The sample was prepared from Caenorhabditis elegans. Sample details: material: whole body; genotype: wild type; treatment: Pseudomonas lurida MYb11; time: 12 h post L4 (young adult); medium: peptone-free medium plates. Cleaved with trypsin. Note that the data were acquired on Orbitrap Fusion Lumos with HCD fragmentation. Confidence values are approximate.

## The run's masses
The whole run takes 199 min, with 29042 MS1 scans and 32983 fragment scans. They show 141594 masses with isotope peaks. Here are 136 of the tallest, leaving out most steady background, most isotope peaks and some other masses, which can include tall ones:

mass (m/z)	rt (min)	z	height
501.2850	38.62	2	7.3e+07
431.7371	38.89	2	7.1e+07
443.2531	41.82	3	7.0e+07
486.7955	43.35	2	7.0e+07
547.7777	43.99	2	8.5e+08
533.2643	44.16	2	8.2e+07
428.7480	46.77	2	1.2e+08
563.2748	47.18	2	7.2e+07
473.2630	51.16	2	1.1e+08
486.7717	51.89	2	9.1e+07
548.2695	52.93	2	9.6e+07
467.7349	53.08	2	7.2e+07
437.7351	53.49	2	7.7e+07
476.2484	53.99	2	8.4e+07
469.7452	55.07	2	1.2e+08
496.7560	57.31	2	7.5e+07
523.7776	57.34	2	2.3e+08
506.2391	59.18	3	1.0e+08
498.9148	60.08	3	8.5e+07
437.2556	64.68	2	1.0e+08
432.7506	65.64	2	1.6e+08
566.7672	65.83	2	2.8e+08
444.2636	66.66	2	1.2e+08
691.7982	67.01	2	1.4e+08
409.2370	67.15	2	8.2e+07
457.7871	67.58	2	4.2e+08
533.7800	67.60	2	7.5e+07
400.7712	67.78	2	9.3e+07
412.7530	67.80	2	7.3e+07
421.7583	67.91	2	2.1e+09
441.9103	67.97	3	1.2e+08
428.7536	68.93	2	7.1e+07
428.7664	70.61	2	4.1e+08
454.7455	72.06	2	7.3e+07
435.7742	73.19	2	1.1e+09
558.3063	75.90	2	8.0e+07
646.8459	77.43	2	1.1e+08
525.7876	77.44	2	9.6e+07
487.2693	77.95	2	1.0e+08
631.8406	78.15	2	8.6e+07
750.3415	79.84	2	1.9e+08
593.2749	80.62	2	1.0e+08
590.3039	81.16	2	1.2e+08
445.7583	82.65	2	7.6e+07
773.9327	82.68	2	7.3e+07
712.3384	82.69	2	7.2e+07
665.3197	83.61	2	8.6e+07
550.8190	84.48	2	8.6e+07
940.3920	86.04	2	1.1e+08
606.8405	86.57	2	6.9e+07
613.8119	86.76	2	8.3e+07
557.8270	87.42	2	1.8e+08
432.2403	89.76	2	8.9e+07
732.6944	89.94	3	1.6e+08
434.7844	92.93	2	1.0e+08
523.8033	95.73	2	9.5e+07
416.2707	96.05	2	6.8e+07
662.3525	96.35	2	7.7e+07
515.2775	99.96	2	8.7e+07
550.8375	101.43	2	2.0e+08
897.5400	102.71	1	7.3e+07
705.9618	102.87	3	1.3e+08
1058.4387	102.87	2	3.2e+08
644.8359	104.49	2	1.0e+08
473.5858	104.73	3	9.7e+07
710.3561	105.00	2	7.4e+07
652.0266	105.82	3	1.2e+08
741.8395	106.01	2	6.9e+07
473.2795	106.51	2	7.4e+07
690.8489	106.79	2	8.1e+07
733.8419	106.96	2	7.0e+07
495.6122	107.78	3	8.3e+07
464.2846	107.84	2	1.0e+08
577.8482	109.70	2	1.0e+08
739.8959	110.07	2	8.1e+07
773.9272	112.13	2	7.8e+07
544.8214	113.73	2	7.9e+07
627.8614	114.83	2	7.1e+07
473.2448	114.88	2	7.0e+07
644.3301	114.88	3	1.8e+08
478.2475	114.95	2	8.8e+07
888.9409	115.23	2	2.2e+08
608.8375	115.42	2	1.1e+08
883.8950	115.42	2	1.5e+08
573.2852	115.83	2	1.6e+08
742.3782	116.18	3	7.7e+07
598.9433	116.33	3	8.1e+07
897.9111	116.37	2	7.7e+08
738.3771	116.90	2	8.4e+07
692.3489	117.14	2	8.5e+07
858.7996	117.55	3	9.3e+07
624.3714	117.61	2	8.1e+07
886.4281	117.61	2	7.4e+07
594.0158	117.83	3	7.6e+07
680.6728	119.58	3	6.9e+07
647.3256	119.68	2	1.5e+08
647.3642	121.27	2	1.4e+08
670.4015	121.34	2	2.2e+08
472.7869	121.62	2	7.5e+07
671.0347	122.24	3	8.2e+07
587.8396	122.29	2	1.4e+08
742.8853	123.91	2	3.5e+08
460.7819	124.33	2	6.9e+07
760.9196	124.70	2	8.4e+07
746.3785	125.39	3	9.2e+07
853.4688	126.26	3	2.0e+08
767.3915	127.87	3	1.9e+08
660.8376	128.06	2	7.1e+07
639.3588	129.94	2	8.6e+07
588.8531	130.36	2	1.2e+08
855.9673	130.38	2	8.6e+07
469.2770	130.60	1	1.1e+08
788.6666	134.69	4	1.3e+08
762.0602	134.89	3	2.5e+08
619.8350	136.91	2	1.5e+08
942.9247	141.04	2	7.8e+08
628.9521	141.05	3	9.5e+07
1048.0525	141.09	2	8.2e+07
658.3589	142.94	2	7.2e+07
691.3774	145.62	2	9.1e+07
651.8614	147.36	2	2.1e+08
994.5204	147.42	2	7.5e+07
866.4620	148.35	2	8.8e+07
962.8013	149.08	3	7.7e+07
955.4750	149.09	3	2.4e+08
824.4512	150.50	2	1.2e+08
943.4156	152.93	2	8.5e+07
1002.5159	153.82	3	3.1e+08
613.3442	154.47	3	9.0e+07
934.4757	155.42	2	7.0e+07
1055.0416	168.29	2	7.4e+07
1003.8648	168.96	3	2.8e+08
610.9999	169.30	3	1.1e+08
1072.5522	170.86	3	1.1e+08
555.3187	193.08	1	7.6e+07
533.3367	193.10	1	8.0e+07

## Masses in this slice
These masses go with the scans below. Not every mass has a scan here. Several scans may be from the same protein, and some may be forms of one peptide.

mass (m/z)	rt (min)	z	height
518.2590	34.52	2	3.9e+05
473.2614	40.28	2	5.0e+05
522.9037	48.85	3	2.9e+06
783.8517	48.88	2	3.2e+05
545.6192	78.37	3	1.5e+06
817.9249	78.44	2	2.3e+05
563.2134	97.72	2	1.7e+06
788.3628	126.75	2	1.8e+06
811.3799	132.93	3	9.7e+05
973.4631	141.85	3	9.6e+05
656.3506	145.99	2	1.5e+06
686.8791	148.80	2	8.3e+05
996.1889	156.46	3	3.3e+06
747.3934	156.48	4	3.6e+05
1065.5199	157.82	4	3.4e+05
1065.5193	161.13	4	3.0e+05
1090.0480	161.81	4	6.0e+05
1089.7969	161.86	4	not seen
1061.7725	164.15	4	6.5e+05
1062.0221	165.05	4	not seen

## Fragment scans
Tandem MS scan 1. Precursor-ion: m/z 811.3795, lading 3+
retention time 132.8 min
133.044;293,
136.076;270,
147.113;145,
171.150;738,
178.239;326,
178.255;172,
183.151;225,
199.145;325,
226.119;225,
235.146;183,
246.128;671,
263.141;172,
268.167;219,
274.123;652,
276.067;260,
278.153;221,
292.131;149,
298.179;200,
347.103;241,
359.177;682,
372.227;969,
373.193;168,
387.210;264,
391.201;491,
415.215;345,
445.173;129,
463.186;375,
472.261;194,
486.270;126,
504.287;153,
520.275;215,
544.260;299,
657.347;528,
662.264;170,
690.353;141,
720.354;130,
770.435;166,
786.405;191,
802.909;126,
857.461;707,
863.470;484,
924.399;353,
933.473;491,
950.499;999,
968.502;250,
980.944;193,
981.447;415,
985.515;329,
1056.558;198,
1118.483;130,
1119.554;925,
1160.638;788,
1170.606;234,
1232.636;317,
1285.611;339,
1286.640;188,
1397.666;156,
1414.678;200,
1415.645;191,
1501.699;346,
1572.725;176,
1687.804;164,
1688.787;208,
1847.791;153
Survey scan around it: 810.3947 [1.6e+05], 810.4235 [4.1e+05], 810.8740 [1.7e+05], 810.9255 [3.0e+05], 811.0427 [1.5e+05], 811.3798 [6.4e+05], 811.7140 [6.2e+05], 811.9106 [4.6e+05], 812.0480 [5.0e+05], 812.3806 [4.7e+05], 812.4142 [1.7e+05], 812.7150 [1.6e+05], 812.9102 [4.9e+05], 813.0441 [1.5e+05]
Peptide call: VVC(+57.02)LLC(+57.02)DASEDNAQSLLEHMK
Confidence: near certain
Identified fragments: 133.044 imm C(cam); 147.113 y1; 171.150 a2; 199.145 b2; 278.153 y2; 347.103 int(C(+57.02)DA); 359.177 b3; 373.193 int(VC(+57.02)L); 387.210 int(C(+57.02)LL); 415.215 y3; 472.261 b4; 520.275 y9-17^2+; 544.260 y4; 657.347 y5; 770.435 y6; 857.461 y7; 924.399 y16^2+; 968.502 y8-17; 980.944 y17^2+; 981.447 y17^2+ 13C; 985.515 y8; 1056.558 y9; 1170.606 y10; 1285.611 y11; 1397.666 y12-17; 1414.678 y12; 1501.699 y13; 1572.725 y14; 1847.791 y16

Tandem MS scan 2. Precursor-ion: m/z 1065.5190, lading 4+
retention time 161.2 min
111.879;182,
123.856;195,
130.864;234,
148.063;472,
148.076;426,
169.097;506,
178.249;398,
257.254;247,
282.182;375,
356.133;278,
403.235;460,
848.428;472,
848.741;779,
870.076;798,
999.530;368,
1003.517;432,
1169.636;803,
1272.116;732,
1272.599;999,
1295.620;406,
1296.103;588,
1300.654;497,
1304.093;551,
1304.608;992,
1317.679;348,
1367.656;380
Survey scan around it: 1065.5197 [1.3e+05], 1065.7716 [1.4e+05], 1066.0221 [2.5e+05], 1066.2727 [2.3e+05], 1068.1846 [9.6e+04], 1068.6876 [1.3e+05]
Peptide call: LLGDPNLEFVAM(+15.99)PALAPPEVQMDPAM(+15.99)IAEYEKDLDNAAK
Confidence: long shot
Also possible: LLGDPNLEFVAM(+15.99)PALAPPEVQM(+15.99)DPAMIAEYEKDLDNAAK - long shot; LLGDPNLEFVAMPALAPPEVQM(+15.99)DPAM(+15.99)IAEYEKDLDNAAK - long shot
The site of the modification is ambiguous.
Identified fragments (top candidate): 403.235 y4; 999.530 b9; 1003.517 y9; 1169.636 b11; 1295.620 y11; 1296.103 y23^2+

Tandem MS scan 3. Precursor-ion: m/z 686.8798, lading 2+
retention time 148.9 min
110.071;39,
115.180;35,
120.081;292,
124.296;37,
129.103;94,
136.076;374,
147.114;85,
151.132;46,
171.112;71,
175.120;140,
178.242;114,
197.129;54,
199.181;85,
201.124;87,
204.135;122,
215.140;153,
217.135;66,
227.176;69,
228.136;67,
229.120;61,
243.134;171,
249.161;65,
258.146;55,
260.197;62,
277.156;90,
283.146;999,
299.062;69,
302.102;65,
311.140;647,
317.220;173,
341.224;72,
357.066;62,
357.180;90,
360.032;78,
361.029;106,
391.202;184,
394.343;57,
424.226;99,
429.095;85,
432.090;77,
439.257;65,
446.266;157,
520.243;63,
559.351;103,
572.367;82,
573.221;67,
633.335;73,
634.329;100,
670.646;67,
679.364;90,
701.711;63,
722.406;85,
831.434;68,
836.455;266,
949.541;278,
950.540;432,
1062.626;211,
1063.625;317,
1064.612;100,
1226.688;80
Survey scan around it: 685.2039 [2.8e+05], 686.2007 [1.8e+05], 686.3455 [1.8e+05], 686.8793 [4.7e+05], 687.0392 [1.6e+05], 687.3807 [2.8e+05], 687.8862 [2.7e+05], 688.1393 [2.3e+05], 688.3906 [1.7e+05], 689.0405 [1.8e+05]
Peptide call: FYIINYLELGK
Confidence: near certain
Identified fragments: 120.081 imm F; 129.103 y1-18; 136.076 imm Y; 147.114 y1; 171.112 int(LG); 199.181 int(II-28); 204.135 y2; 215.140 int(LE-28); 227.176 int(II); 228.136 int(IN); 243.134 int(LE); 249.161 int(YI-28); 277.156 int(YI); 283.146 a2; 311.140 b2; 317.220 y3; 391.202 int(INY); 424.226 b3; 446.266 y4; 520.243 int(NYLE); 559.351 y5; 634.329 b5-17; 722.406 y6; 836.455 y7; 949.541 y8; 1062.626 y9

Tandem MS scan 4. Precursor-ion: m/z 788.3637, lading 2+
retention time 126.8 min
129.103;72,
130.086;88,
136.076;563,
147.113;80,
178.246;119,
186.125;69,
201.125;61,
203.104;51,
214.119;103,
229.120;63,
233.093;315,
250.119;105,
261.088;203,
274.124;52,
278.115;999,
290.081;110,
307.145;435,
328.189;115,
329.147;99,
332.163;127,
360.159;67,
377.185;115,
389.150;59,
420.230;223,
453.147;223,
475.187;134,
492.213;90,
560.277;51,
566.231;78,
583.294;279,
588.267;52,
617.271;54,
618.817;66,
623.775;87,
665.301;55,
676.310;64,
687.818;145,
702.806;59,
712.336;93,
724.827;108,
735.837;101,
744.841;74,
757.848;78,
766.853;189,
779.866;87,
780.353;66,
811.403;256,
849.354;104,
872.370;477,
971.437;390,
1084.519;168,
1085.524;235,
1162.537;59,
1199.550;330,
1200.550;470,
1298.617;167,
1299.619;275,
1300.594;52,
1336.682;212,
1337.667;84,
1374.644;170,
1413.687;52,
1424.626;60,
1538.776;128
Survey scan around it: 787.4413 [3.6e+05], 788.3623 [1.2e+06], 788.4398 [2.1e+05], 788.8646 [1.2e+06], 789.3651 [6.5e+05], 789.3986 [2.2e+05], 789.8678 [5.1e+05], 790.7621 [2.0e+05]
Peptide call: YNVDLVC(+57.02)EYLC(+57.02)K
Confidence: near certain
Identified fragments: 129.103 y1-18; 130.086 y1-17; 136.076 imm Y; 147.113 y1; 186.125 int(NV-28); 201.125 int(DL-28); 214.119 int(NV); 229.120 int(DL); 250.119 a2; 261.088 b2-17; 274.124 int(LC(+57.02)); 278.115 b2; 290.081 int(C(+57.02)E); 307.145 y2; 328.189 int(VDL); 329.147 int(NVD); 360.159 b3-17; 377.185 b3; 389.150 int(VC(+57.02)E); 420.230 y3; 453.147 int(C(+57.02)EY); 475.187 b4-17; 492.213 b4; 566.231 int(C(+57.02)EYL); 583.294 y4; 588.267 b5-17; 712.336 y5; 872.370 y6; 971.437 y7; 1084.519 y8; 1199.550 y9; 1200.550 y9 13C; 1298.617 y10

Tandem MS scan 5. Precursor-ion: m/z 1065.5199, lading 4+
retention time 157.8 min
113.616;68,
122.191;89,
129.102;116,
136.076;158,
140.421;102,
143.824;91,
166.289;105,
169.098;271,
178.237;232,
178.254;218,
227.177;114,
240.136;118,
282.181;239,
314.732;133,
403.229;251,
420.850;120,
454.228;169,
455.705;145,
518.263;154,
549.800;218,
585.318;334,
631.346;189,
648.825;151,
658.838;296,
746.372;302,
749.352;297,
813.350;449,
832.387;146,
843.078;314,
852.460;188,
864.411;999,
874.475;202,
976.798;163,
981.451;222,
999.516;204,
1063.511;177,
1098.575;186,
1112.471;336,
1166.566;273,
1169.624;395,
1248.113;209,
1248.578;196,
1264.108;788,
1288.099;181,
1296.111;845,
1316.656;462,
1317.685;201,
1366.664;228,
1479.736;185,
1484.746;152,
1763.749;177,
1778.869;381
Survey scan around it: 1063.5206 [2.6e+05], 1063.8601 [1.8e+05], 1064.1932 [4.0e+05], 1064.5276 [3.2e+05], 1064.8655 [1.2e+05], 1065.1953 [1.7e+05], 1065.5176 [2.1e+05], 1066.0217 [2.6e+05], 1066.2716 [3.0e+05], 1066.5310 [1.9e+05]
Peptide call: LLGDPNLEFVAM(+15.99)PALAPPEVQM(+15.99)DPAMIAEYEKDLDNAAK
Confidence: very likely
Identified fragments: 129.102 y1-18; 136.076 imm Y; 169.098 int(PA); 227.177 b2; 282.181 int(PAL); 403.229 y4; 454.228 int(PNLE); 518.263 y5; 631.346 y6; 746.372 y7; 832.387 y15-18^2+; 852.460 b8; 864.411 y23^3+; 874.475 y8; 999.516 b9; 1098.575 b10; 1166.566 y10; 1169.624 b11; 1264.108 y23-64^2+; 1296.111 y23^2+; 1316.656 b12; 1366.664 y12; 1479.736 y13; 1484.746 b14; 1778.869 y16

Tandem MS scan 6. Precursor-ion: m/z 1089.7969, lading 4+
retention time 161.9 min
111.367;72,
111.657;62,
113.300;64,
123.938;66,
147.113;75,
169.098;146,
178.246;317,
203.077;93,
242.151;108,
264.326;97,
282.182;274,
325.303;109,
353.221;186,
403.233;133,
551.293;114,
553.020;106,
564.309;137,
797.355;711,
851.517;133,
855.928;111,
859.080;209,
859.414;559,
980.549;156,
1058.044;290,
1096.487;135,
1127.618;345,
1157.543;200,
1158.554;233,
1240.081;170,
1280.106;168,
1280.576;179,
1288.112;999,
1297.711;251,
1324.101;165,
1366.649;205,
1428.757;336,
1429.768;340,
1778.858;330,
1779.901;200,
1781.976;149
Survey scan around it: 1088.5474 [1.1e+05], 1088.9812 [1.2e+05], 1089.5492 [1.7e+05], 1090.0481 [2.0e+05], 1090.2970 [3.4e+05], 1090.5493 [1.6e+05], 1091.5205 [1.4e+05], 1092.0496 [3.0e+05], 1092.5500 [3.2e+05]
Peptide call: KLLGDPNLEFVAMPALAPPEVQMDPAMIAEYEKDLDNAAK with an M+1 precursor
Confidence: toss-up
Identified fragments: 147.113 y1; 282.182 int(PAL); 353.221 int(PALA); 403.233 y4; 564.309 b10^2+; 859.080 y23^3+; 859.414 y23^3+ 13C; 980.549 b9; 1127.618 b10; 1288.112 y23^2+; 1297.711 b12; 1366.649 y12; 1428.757 b13; 1429.768 b13 13C; 1778.858 y16

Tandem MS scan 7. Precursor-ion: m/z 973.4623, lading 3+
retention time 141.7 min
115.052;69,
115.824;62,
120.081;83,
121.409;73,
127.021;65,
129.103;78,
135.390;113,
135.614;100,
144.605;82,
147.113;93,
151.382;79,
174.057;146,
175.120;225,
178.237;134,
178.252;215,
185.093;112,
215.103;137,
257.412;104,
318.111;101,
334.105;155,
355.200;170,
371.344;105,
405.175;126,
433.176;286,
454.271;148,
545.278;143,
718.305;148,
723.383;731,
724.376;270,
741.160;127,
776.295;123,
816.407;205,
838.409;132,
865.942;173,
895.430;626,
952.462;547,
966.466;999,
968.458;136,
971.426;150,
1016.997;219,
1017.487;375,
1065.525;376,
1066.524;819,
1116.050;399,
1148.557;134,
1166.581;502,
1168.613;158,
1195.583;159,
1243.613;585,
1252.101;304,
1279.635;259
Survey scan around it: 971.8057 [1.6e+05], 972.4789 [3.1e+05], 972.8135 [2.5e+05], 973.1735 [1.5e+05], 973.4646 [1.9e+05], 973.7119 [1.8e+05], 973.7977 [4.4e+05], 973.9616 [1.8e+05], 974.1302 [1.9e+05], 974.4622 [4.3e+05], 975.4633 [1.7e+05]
Peptide call: no reliable match

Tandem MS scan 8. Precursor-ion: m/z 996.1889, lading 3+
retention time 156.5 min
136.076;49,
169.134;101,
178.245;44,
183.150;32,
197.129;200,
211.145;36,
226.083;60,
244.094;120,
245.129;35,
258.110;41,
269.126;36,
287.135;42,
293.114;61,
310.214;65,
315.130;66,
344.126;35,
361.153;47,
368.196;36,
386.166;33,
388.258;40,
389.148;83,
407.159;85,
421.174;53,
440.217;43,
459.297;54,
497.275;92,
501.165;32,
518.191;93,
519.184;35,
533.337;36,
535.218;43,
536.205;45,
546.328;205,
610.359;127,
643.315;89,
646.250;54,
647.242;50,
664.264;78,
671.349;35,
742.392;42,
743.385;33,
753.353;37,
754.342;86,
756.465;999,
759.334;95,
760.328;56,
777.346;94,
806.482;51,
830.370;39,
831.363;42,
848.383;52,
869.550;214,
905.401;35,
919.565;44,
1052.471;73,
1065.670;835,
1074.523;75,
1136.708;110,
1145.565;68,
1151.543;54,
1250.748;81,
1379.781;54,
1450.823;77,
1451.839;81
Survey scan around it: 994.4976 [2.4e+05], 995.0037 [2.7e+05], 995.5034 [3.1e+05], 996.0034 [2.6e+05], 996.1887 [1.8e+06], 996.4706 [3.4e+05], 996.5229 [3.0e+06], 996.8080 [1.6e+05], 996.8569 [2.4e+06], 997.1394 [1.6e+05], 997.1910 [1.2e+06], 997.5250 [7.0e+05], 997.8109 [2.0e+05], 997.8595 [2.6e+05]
Peptide call: ENYEQIAGFVQGTVAENAPVIPISAQLK
Confidence: near certain
Identified fragments: 136.076 imm Y; 169.134 int(PV-28); 183.150 int(IP-28); 197.129 int(PV); 211.145 int(IP); 226.083 b2-18; 244.094 b2; 258.110 int(EQ); 269.126 int(QGT-18); 287.135 int(QGT); 293.114 int(YE); 310.214 int(PVI); 315.130 int(AEN); 386.166 int(AENA); 388.258 y3; 389.148 b3-18; 407.159 b3; 421.174 int(YEQ); 459.297 y4; 497.275 int(PISAQ); 518.191 b4-18; 533.337 y10^2+; 535.218 int(NYEQ); 536.205 b4; 546.328 y5; 610.359 int(PISAQL); 646.250 b5-18; 647.242 b5-17; 664.264 b5; 756.465 y7; 759.334 b6-18; 760.328 b6-17; 777.346 b6; 830.370 b7-18; 831.363 b7-17; 848.383 b7; 869.550 y8; 905.401 b8; 1052.471 b9; 1065.670 y10; 1136.708 y11; 1151.543 b10; 1250.748 y12; 1379.781 y13; 1450.823 y14; 1451.839 y14 13C

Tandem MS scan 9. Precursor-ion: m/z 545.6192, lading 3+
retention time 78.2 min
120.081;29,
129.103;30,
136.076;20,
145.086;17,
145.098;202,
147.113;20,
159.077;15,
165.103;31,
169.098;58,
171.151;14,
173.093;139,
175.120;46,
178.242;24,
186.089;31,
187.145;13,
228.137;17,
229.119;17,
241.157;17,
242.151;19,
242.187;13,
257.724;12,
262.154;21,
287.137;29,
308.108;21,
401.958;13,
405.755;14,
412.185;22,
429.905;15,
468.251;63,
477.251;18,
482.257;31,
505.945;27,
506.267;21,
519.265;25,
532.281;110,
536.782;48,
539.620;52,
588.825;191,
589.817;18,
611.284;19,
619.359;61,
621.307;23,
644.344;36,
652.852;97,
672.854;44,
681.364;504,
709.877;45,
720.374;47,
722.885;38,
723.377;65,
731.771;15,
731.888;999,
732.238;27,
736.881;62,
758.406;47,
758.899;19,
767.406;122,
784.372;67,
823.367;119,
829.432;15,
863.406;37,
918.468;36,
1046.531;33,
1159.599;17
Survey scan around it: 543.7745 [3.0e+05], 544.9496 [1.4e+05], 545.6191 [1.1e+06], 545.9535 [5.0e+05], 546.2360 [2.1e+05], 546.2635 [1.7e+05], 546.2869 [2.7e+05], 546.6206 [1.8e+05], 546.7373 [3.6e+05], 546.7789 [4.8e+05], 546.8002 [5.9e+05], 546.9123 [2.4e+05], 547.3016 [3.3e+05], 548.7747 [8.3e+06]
Peptide call: TATGQLQC(+57.02)RPIFSR
Confidence: near certain
Identified fragments: 120.081 imm F; 145.098 a2; 159.077 int(TG); 173.093 b2; 175.120 y1; 186.089 int(GQ); 242.151 int(QL); 262.154 y2; 287.137 int(TGQ); 468.251 y7^2+; 532.281 y8^2+; 539.620 prec-18^3+; 588.825 y9^2+; 619.359 y5; 644.344 y10-17^2+; 652.852 y10^2+; 672.854 y11-17^2+; 681.364 y11^2+; 722.885 y12-18^2+; 723.377 y12-17^2+; 731.888 y12^2+; 758.406 y13-18^2+; 758.899 y13-17^2+; 767.406 y13^2+; 918.468 y7-17; 1046.531 y8-17

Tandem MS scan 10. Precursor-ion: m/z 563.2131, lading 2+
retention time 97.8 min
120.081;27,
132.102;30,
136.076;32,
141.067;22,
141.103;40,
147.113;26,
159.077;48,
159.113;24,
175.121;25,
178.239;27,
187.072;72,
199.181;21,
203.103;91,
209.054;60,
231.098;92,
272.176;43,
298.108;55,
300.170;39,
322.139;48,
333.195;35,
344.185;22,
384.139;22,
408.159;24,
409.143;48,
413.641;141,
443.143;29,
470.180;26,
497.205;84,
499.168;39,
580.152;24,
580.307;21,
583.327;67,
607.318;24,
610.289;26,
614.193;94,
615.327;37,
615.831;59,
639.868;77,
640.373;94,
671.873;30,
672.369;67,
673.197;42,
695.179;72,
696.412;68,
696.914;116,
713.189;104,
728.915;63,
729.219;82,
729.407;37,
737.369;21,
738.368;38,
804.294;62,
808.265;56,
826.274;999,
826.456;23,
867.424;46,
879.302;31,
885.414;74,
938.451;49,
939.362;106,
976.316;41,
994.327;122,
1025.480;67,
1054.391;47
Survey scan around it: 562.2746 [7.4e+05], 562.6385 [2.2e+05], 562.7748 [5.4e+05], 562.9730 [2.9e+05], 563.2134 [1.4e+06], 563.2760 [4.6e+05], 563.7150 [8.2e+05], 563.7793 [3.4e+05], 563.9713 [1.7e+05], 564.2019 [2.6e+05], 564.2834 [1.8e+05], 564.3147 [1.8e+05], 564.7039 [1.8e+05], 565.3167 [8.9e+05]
Peptide call: ADLPDDDDDL plus a sodium ion in place of a proton (+21.982 Da), site not determined
Confidence: very likely
Identified fragments: 132.102 y1; 159.077 a2; 187.072 b2; 384.139 y3; 443.143 int(PDDD); 499.168 y4; 580.152 int(PDDDD(+21.98)); 614.193 y5; 695.179 int(PDDDD(+21.98)D); 729.219 y6; 808.265 y7-18; 826.274 y7; 879.302 b8; 939.362 y8; 976.316 b9-18; 994.327 b9; 1054.391 y9

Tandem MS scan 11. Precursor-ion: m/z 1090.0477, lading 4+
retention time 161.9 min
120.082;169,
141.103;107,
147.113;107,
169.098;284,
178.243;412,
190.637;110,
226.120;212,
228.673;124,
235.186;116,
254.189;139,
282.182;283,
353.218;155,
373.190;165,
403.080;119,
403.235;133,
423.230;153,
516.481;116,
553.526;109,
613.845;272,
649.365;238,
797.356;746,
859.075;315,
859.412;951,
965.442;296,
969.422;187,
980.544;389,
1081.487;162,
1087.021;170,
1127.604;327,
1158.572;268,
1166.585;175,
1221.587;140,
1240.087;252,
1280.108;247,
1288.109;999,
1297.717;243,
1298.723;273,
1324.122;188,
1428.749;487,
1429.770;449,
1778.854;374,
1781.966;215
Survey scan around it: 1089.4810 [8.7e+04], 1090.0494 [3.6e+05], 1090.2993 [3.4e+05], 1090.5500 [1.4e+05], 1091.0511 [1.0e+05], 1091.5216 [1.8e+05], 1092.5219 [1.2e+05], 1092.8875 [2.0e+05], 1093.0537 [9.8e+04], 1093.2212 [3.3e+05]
Peptide call: KLLGDPNLEFVAMPALAPPEVQMDPAMIAEYEKDLDNAAK with an M+2 precursor
Confidence: very likely
Identified fragments: 120.082 imm F; 147.113 y1; 282.182 int(PAL); 353.218 int(PALA); 403.235 y4; 613.845 b11^2+; 649.365 b12^2+; 859.075 y23^3+; 859.412 y23^3+ 13C; 980.544 b9; 1127.604 b10; 1166.585 y10; 1288.109 y23^2+; 1297.717 b12; 1298.723 b12 13C; 1428.749 b13; 1778.854 y16

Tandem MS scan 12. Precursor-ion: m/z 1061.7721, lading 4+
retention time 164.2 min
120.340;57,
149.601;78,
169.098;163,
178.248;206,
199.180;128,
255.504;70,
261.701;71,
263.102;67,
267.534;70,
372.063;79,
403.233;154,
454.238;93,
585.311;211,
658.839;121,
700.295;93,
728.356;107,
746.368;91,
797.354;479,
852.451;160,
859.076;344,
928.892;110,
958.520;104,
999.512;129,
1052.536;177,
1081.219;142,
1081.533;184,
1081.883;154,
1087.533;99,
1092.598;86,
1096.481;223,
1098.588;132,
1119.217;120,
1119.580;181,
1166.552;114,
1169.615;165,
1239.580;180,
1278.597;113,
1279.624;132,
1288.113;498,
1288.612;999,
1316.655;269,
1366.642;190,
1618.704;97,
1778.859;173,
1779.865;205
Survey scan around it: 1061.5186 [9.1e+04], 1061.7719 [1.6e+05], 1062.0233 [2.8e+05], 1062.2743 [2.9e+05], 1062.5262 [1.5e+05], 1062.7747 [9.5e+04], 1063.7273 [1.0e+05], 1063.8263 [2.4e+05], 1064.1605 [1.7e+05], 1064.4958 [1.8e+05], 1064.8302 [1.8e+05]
Peptide call: LLGDPNLEFVAM(+15.99)PALAPPEVQMDPAMIAEYEKDLDNAAK with an M+1 precursor
Confidence: very likely
Identified fragments: 199.180 a2; 403.233 y4; 700.295 int(PEVQMD); 728.356 y7-18; 746.368 y7; 852.451 b8; 859.076 y23^3+; 999.512 b9; 1098.588 b10; 1166.552 y10; 1169.615 b11; 1239.580 y22^2+; 1278.597 y11-17; 1288.113 y23^2+; 1288.612 y23^2+ 13C; 1316.655 b12; 1366.642 y12; 1778.859 y16; 1779.865 y16 13C

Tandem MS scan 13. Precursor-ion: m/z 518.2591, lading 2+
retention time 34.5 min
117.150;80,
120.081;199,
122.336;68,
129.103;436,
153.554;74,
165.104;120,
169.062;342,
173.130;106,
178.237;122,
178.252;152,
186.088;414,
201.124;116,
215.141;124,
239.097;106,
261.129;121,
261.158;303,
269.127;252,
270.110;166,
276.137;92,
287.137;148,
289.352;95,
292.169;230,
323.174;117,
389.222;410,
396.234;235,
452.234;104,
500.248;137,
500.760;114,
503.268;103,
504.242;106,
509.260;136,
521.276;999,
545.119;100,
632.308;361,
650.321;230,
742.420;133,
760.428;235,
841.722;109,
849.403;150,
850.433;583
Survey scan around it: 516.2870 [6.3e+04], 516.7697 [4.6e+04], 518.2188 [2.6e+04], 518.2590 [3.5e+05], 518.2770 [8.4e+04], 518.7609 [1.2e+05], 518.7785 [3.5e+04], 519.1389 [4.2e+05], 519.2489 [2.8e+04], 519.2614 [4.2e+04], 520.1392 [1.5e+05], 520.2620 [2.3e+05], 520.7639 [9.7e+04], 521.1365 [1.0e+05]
Peptide call: GQTVEPYKN
Confidence: near certain
Identified fragments: 169.062 b2-17; 173.130 int(TV-28); 186.088 b2; 201.124 int(TV); 261.158 y2; 269.127 b3-18; 270.110 b3-17; 287.137 b3; 292.169 int(YK); 389.222 int(PYK); 452.234 b8^2+; 503.268 y4-18; 509.260 prec-18^2+; 521.276 y4; 632.308 y5-18; 650.321 y5; 850.433 y7

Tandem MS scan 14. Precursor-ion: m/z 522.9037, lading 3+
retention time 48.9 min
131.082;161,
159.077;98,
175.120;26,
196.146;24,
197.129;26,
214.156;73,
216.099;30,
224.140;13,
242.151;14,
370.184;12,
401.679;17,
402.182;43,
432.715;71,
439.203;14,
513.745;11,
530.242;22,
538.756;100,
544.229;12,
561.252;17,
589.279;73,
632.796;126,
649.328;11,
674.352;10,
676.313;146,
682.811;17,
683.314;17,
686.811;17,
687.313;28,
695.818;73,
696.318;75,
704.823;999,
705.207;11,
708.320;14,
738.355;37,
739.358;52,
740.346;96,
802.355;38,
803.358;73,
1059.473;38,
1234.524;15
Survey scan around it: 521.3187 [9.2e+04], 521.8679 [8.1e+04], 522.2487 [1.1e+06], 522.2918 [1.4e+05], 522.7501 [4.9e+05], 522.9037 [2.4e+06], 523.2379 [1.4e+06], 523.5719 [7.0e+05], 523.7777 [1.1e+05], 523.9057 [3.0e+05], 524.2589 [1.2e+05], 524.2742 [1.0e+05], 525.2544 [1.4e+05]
Peptide call: SAGSSTPDRFPC(+57.02)ER
Confidence: near certain
Identified fragments: 131.082 a2; 159.077 b2; 175.120 y1; 216.099 b3; 432.715 y6^2+; 530.242 y8-17^2+; 538.756 y8^2+; 561.252 y4; 589.279 y9^2+; 632.796 y10^2+; 676.313 y11^2+; 695.818 y12-18^2+; 696.318 y12-18^2+ 13C; 704.823 y12^2+; 708.320 y5; 740.346 y13^2+; 1059.473 y8-17

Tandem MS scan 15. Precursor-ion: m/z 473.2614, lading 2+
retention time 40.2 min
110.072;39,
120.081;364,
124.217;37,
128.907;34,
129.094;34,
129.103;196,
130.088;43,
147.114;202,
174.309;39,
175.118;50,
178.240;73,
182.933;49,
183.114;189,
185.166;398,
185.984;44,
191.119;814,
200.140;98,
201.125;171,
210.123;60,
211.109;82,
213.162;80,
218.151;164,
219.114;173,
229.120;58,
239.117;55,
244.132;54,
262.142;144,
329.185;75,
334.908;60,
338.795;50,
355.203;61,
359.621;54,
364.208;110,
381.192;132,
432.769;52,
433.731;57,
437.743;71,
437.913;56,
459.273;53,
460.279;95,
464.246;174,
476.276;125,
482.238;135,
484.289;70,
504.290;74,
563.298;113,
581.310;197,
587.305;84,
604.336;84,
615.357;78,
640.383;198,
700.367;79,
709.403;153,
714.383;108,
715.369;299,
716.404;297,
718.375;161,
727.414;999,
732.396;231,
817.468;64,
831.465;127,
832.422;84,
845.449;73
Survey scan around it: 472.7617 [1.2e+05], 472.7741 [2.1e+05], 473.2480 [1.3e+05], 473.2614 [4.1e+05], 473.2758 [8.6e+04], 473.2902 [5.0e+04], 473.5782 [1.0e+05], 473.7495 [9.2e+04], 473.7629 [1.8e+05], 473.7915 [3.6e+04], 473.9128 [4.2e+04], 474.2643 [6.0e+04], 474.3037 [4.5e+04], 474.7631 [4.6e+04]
Peptide call: AFSGVHTVK
Confidence: near certain
Identified fragments: 110.072 imm H; 120.081 imm F; 129.103 y1-18; 130.088 y1-17; 147.114 y1; 191.119 a2; 219.114 b2; 244.132 int(SGV); 355.203 y7-18^2+; 364.208 y7^2+; 381.192 int(SGVH); 437.743 y8^2+; 484.289 y4; 640.383 y6; 709.403 y7-18; 727.414 y7

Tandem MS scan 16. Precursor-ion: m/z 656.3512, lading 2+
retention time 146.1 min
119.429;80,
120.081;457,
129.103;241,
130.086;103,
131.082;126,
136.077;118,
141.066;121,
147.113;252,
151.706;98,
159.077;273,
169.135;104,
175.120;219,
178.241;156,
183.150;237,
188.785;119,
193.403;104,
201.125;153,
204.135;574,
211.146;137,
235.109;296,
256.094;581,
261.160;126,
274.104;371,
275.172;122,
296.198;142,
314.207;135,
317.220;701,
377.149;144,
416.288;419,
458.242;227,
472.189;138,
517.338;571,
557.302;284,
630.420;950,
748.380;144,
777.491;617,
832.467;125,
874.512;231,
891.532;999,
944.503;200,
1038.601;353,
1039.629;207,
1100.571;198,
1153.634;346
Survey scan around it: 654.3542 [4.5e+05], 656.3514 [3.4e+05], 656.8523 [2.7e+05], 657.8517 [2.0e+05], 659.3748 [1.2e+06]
Peptide call: ASDFNFLTVLGK
Confidence: near certain
Identified fragments: 120.081 imm F; 129.103 y1-18; 130.086 y1-17; 131.082 a2; 141.066 b2-18; 147.113 y1; 159.077 b2; 201.125 int(TV); 204.135 y2; 256.094 b3-18; 261.160 int(FL); 274.104 b3; 296.198 int(LTV-18); 314.207 int(LTV); 317.220 y3; 377.149 int(DFN); 416.288 y4; 517.338 y5; 630.420 y6; 777.491 y7; 874.512 y8-17; 891.532 y8; 1038.601 y9; 1153.634 y10

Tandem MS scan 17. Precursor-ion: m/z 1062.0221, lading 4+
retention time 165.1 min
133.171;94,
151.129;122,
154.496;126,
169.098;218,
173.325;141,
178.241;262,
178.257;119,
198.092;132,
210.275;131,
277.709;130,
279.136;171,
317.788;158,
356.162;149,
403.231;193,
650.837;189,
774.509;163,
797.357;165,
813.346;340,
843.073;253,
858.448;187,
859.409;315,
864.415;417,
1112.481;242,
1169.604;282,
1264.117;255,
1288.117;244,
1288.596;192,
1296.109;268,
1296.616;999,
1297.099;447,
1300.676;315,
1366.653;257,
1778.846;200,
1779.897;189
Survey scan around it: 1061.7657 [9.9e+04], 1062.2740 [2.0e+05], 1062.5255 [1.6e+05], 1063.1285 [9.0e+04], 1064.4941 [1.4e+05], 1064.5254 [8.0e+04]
Peptide call: LLGDPNLEFVAMPALAPPEVQM(+15.99)DPAMIAEYEKDLDNAAK with an M+2 precursor
Confidence: long shot
Also possible: LLGDPNLEFVAMPALAPPEVQMDPAM(+15.99)IAEYEKDLDNAAK with an M+2 precursor - long shot
The site of the modification is ambiguous.
Identified fragments (top candidate): 403.231 y4; 864.415 y23^3+; 1169.604 b11; 1264.117 y23-64^2+; 1296.109 y23^2+; 1296.616 y23^2+ 13C; 1300.676 b12; 1366.653 y12; 1778.846 y16

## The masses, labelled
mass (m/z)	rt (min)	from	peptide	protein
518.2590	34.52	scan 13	GQTVEPYKN	eif-2gamma
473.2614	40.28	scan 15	AFSGVHTVK	eif-2gamma
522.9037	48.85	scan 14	SAGSSTPDRFPC(+57.02)ER	eif-2gamma
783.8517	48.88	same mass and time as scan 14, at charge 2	SAGSSTPDRFPC(+57.02)ER	eif-2gamma
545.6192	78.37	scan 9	TATGQLQC(+57.02)RPIFSR	eif-2gamma
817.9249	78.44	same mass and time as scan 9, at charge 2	TATGQLQC(+57.02)RPIFSR	eif-2gamma
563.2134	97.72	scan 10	ADLPDDDDDL and a sodium ion in place of a proton (+21.982 Da), position not fixed by the fragments	ran-1
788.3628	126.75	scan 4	YNVDLVC(+57.02)EYLC(+57.02)K	eif-2gamma
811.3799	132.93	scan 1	VVC(+57.02)LLC(+57.02)DASEDNAQSLLEHMK	ztf-7
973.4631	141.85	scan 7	unknown	-
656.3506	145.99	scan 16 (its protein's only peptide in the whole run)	ASDFNFLTVLGK	pkc-2 (rests on one peptide)
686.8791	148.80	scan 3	FYIINYLELGK	ztf-7
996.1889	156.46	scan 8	ENYEQIAGFVQGTVAENAPVIPISAQLK	eif-2gamma
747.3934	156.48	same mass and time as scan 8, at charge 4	ENYEQIAGFVQGTVAENAPVIPISAQLK	eif-2gamma
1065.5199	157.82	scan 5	LLGDPNLEFVAM(+15.99)PALAPPEVQM(+15.99)DPAMIAEYEKDLDNAAK	ran-1
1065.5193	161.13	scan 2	LLGDPNLEFVAM(+15.99)PALAPPEVQMDPAM(+15.99)IAEYEKDLDNAAK (only a guess)	ran-1, if the peptide is right
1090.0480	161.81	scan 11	KLLGDPNLEFVAMPALAPPEVQMDPAMIAEYEKDLDNAAK with an M+2 precursor	ran-1
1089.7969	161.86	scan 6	KLLGDPNLEFVAMPALAPPEVQMDPAMIAEYEKDLDNAAK with an M+1 precursor (uncertain)	ran-1, if the peptide is right
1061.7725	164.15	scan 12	LLGDPNLEFVAM(+15.99)PALAPPEVQMDPAMIAEYEKDLDNAAK with an M+1 precursor	ran-1
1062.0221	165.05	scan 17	LLGDPNLEFVAMPALAPPEVQM(+15.99)DPAMIAEYEKDLDNAAK with an M+2 precursor (only a guess)	ran-1, if the peptide is right

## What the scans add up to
- Scans 1 and 3: 2 peptides of Zinc finger protein ztf-7 (ztf-7, Q20448). These scans cover residues 393-403 and 447-467 of its 614 residues.
- Scans 4, 8, 9, 13, 14 and 15: 6 peptides of protein-synthesizing GTPase (eif-2gamma, Q95XR0). These scans cover residues 59-67, 103-116, 201-240, 303-316 and 461-469 of its 469 residues.
- Scans 5, 10, 11 and 12: 3 peptides of GTP-binding nuclear protein ran-1 (ran-1, O17915). These scans cover residues 166-215 of its 215 residues. Scans 2, 6 and 17 may belong here too.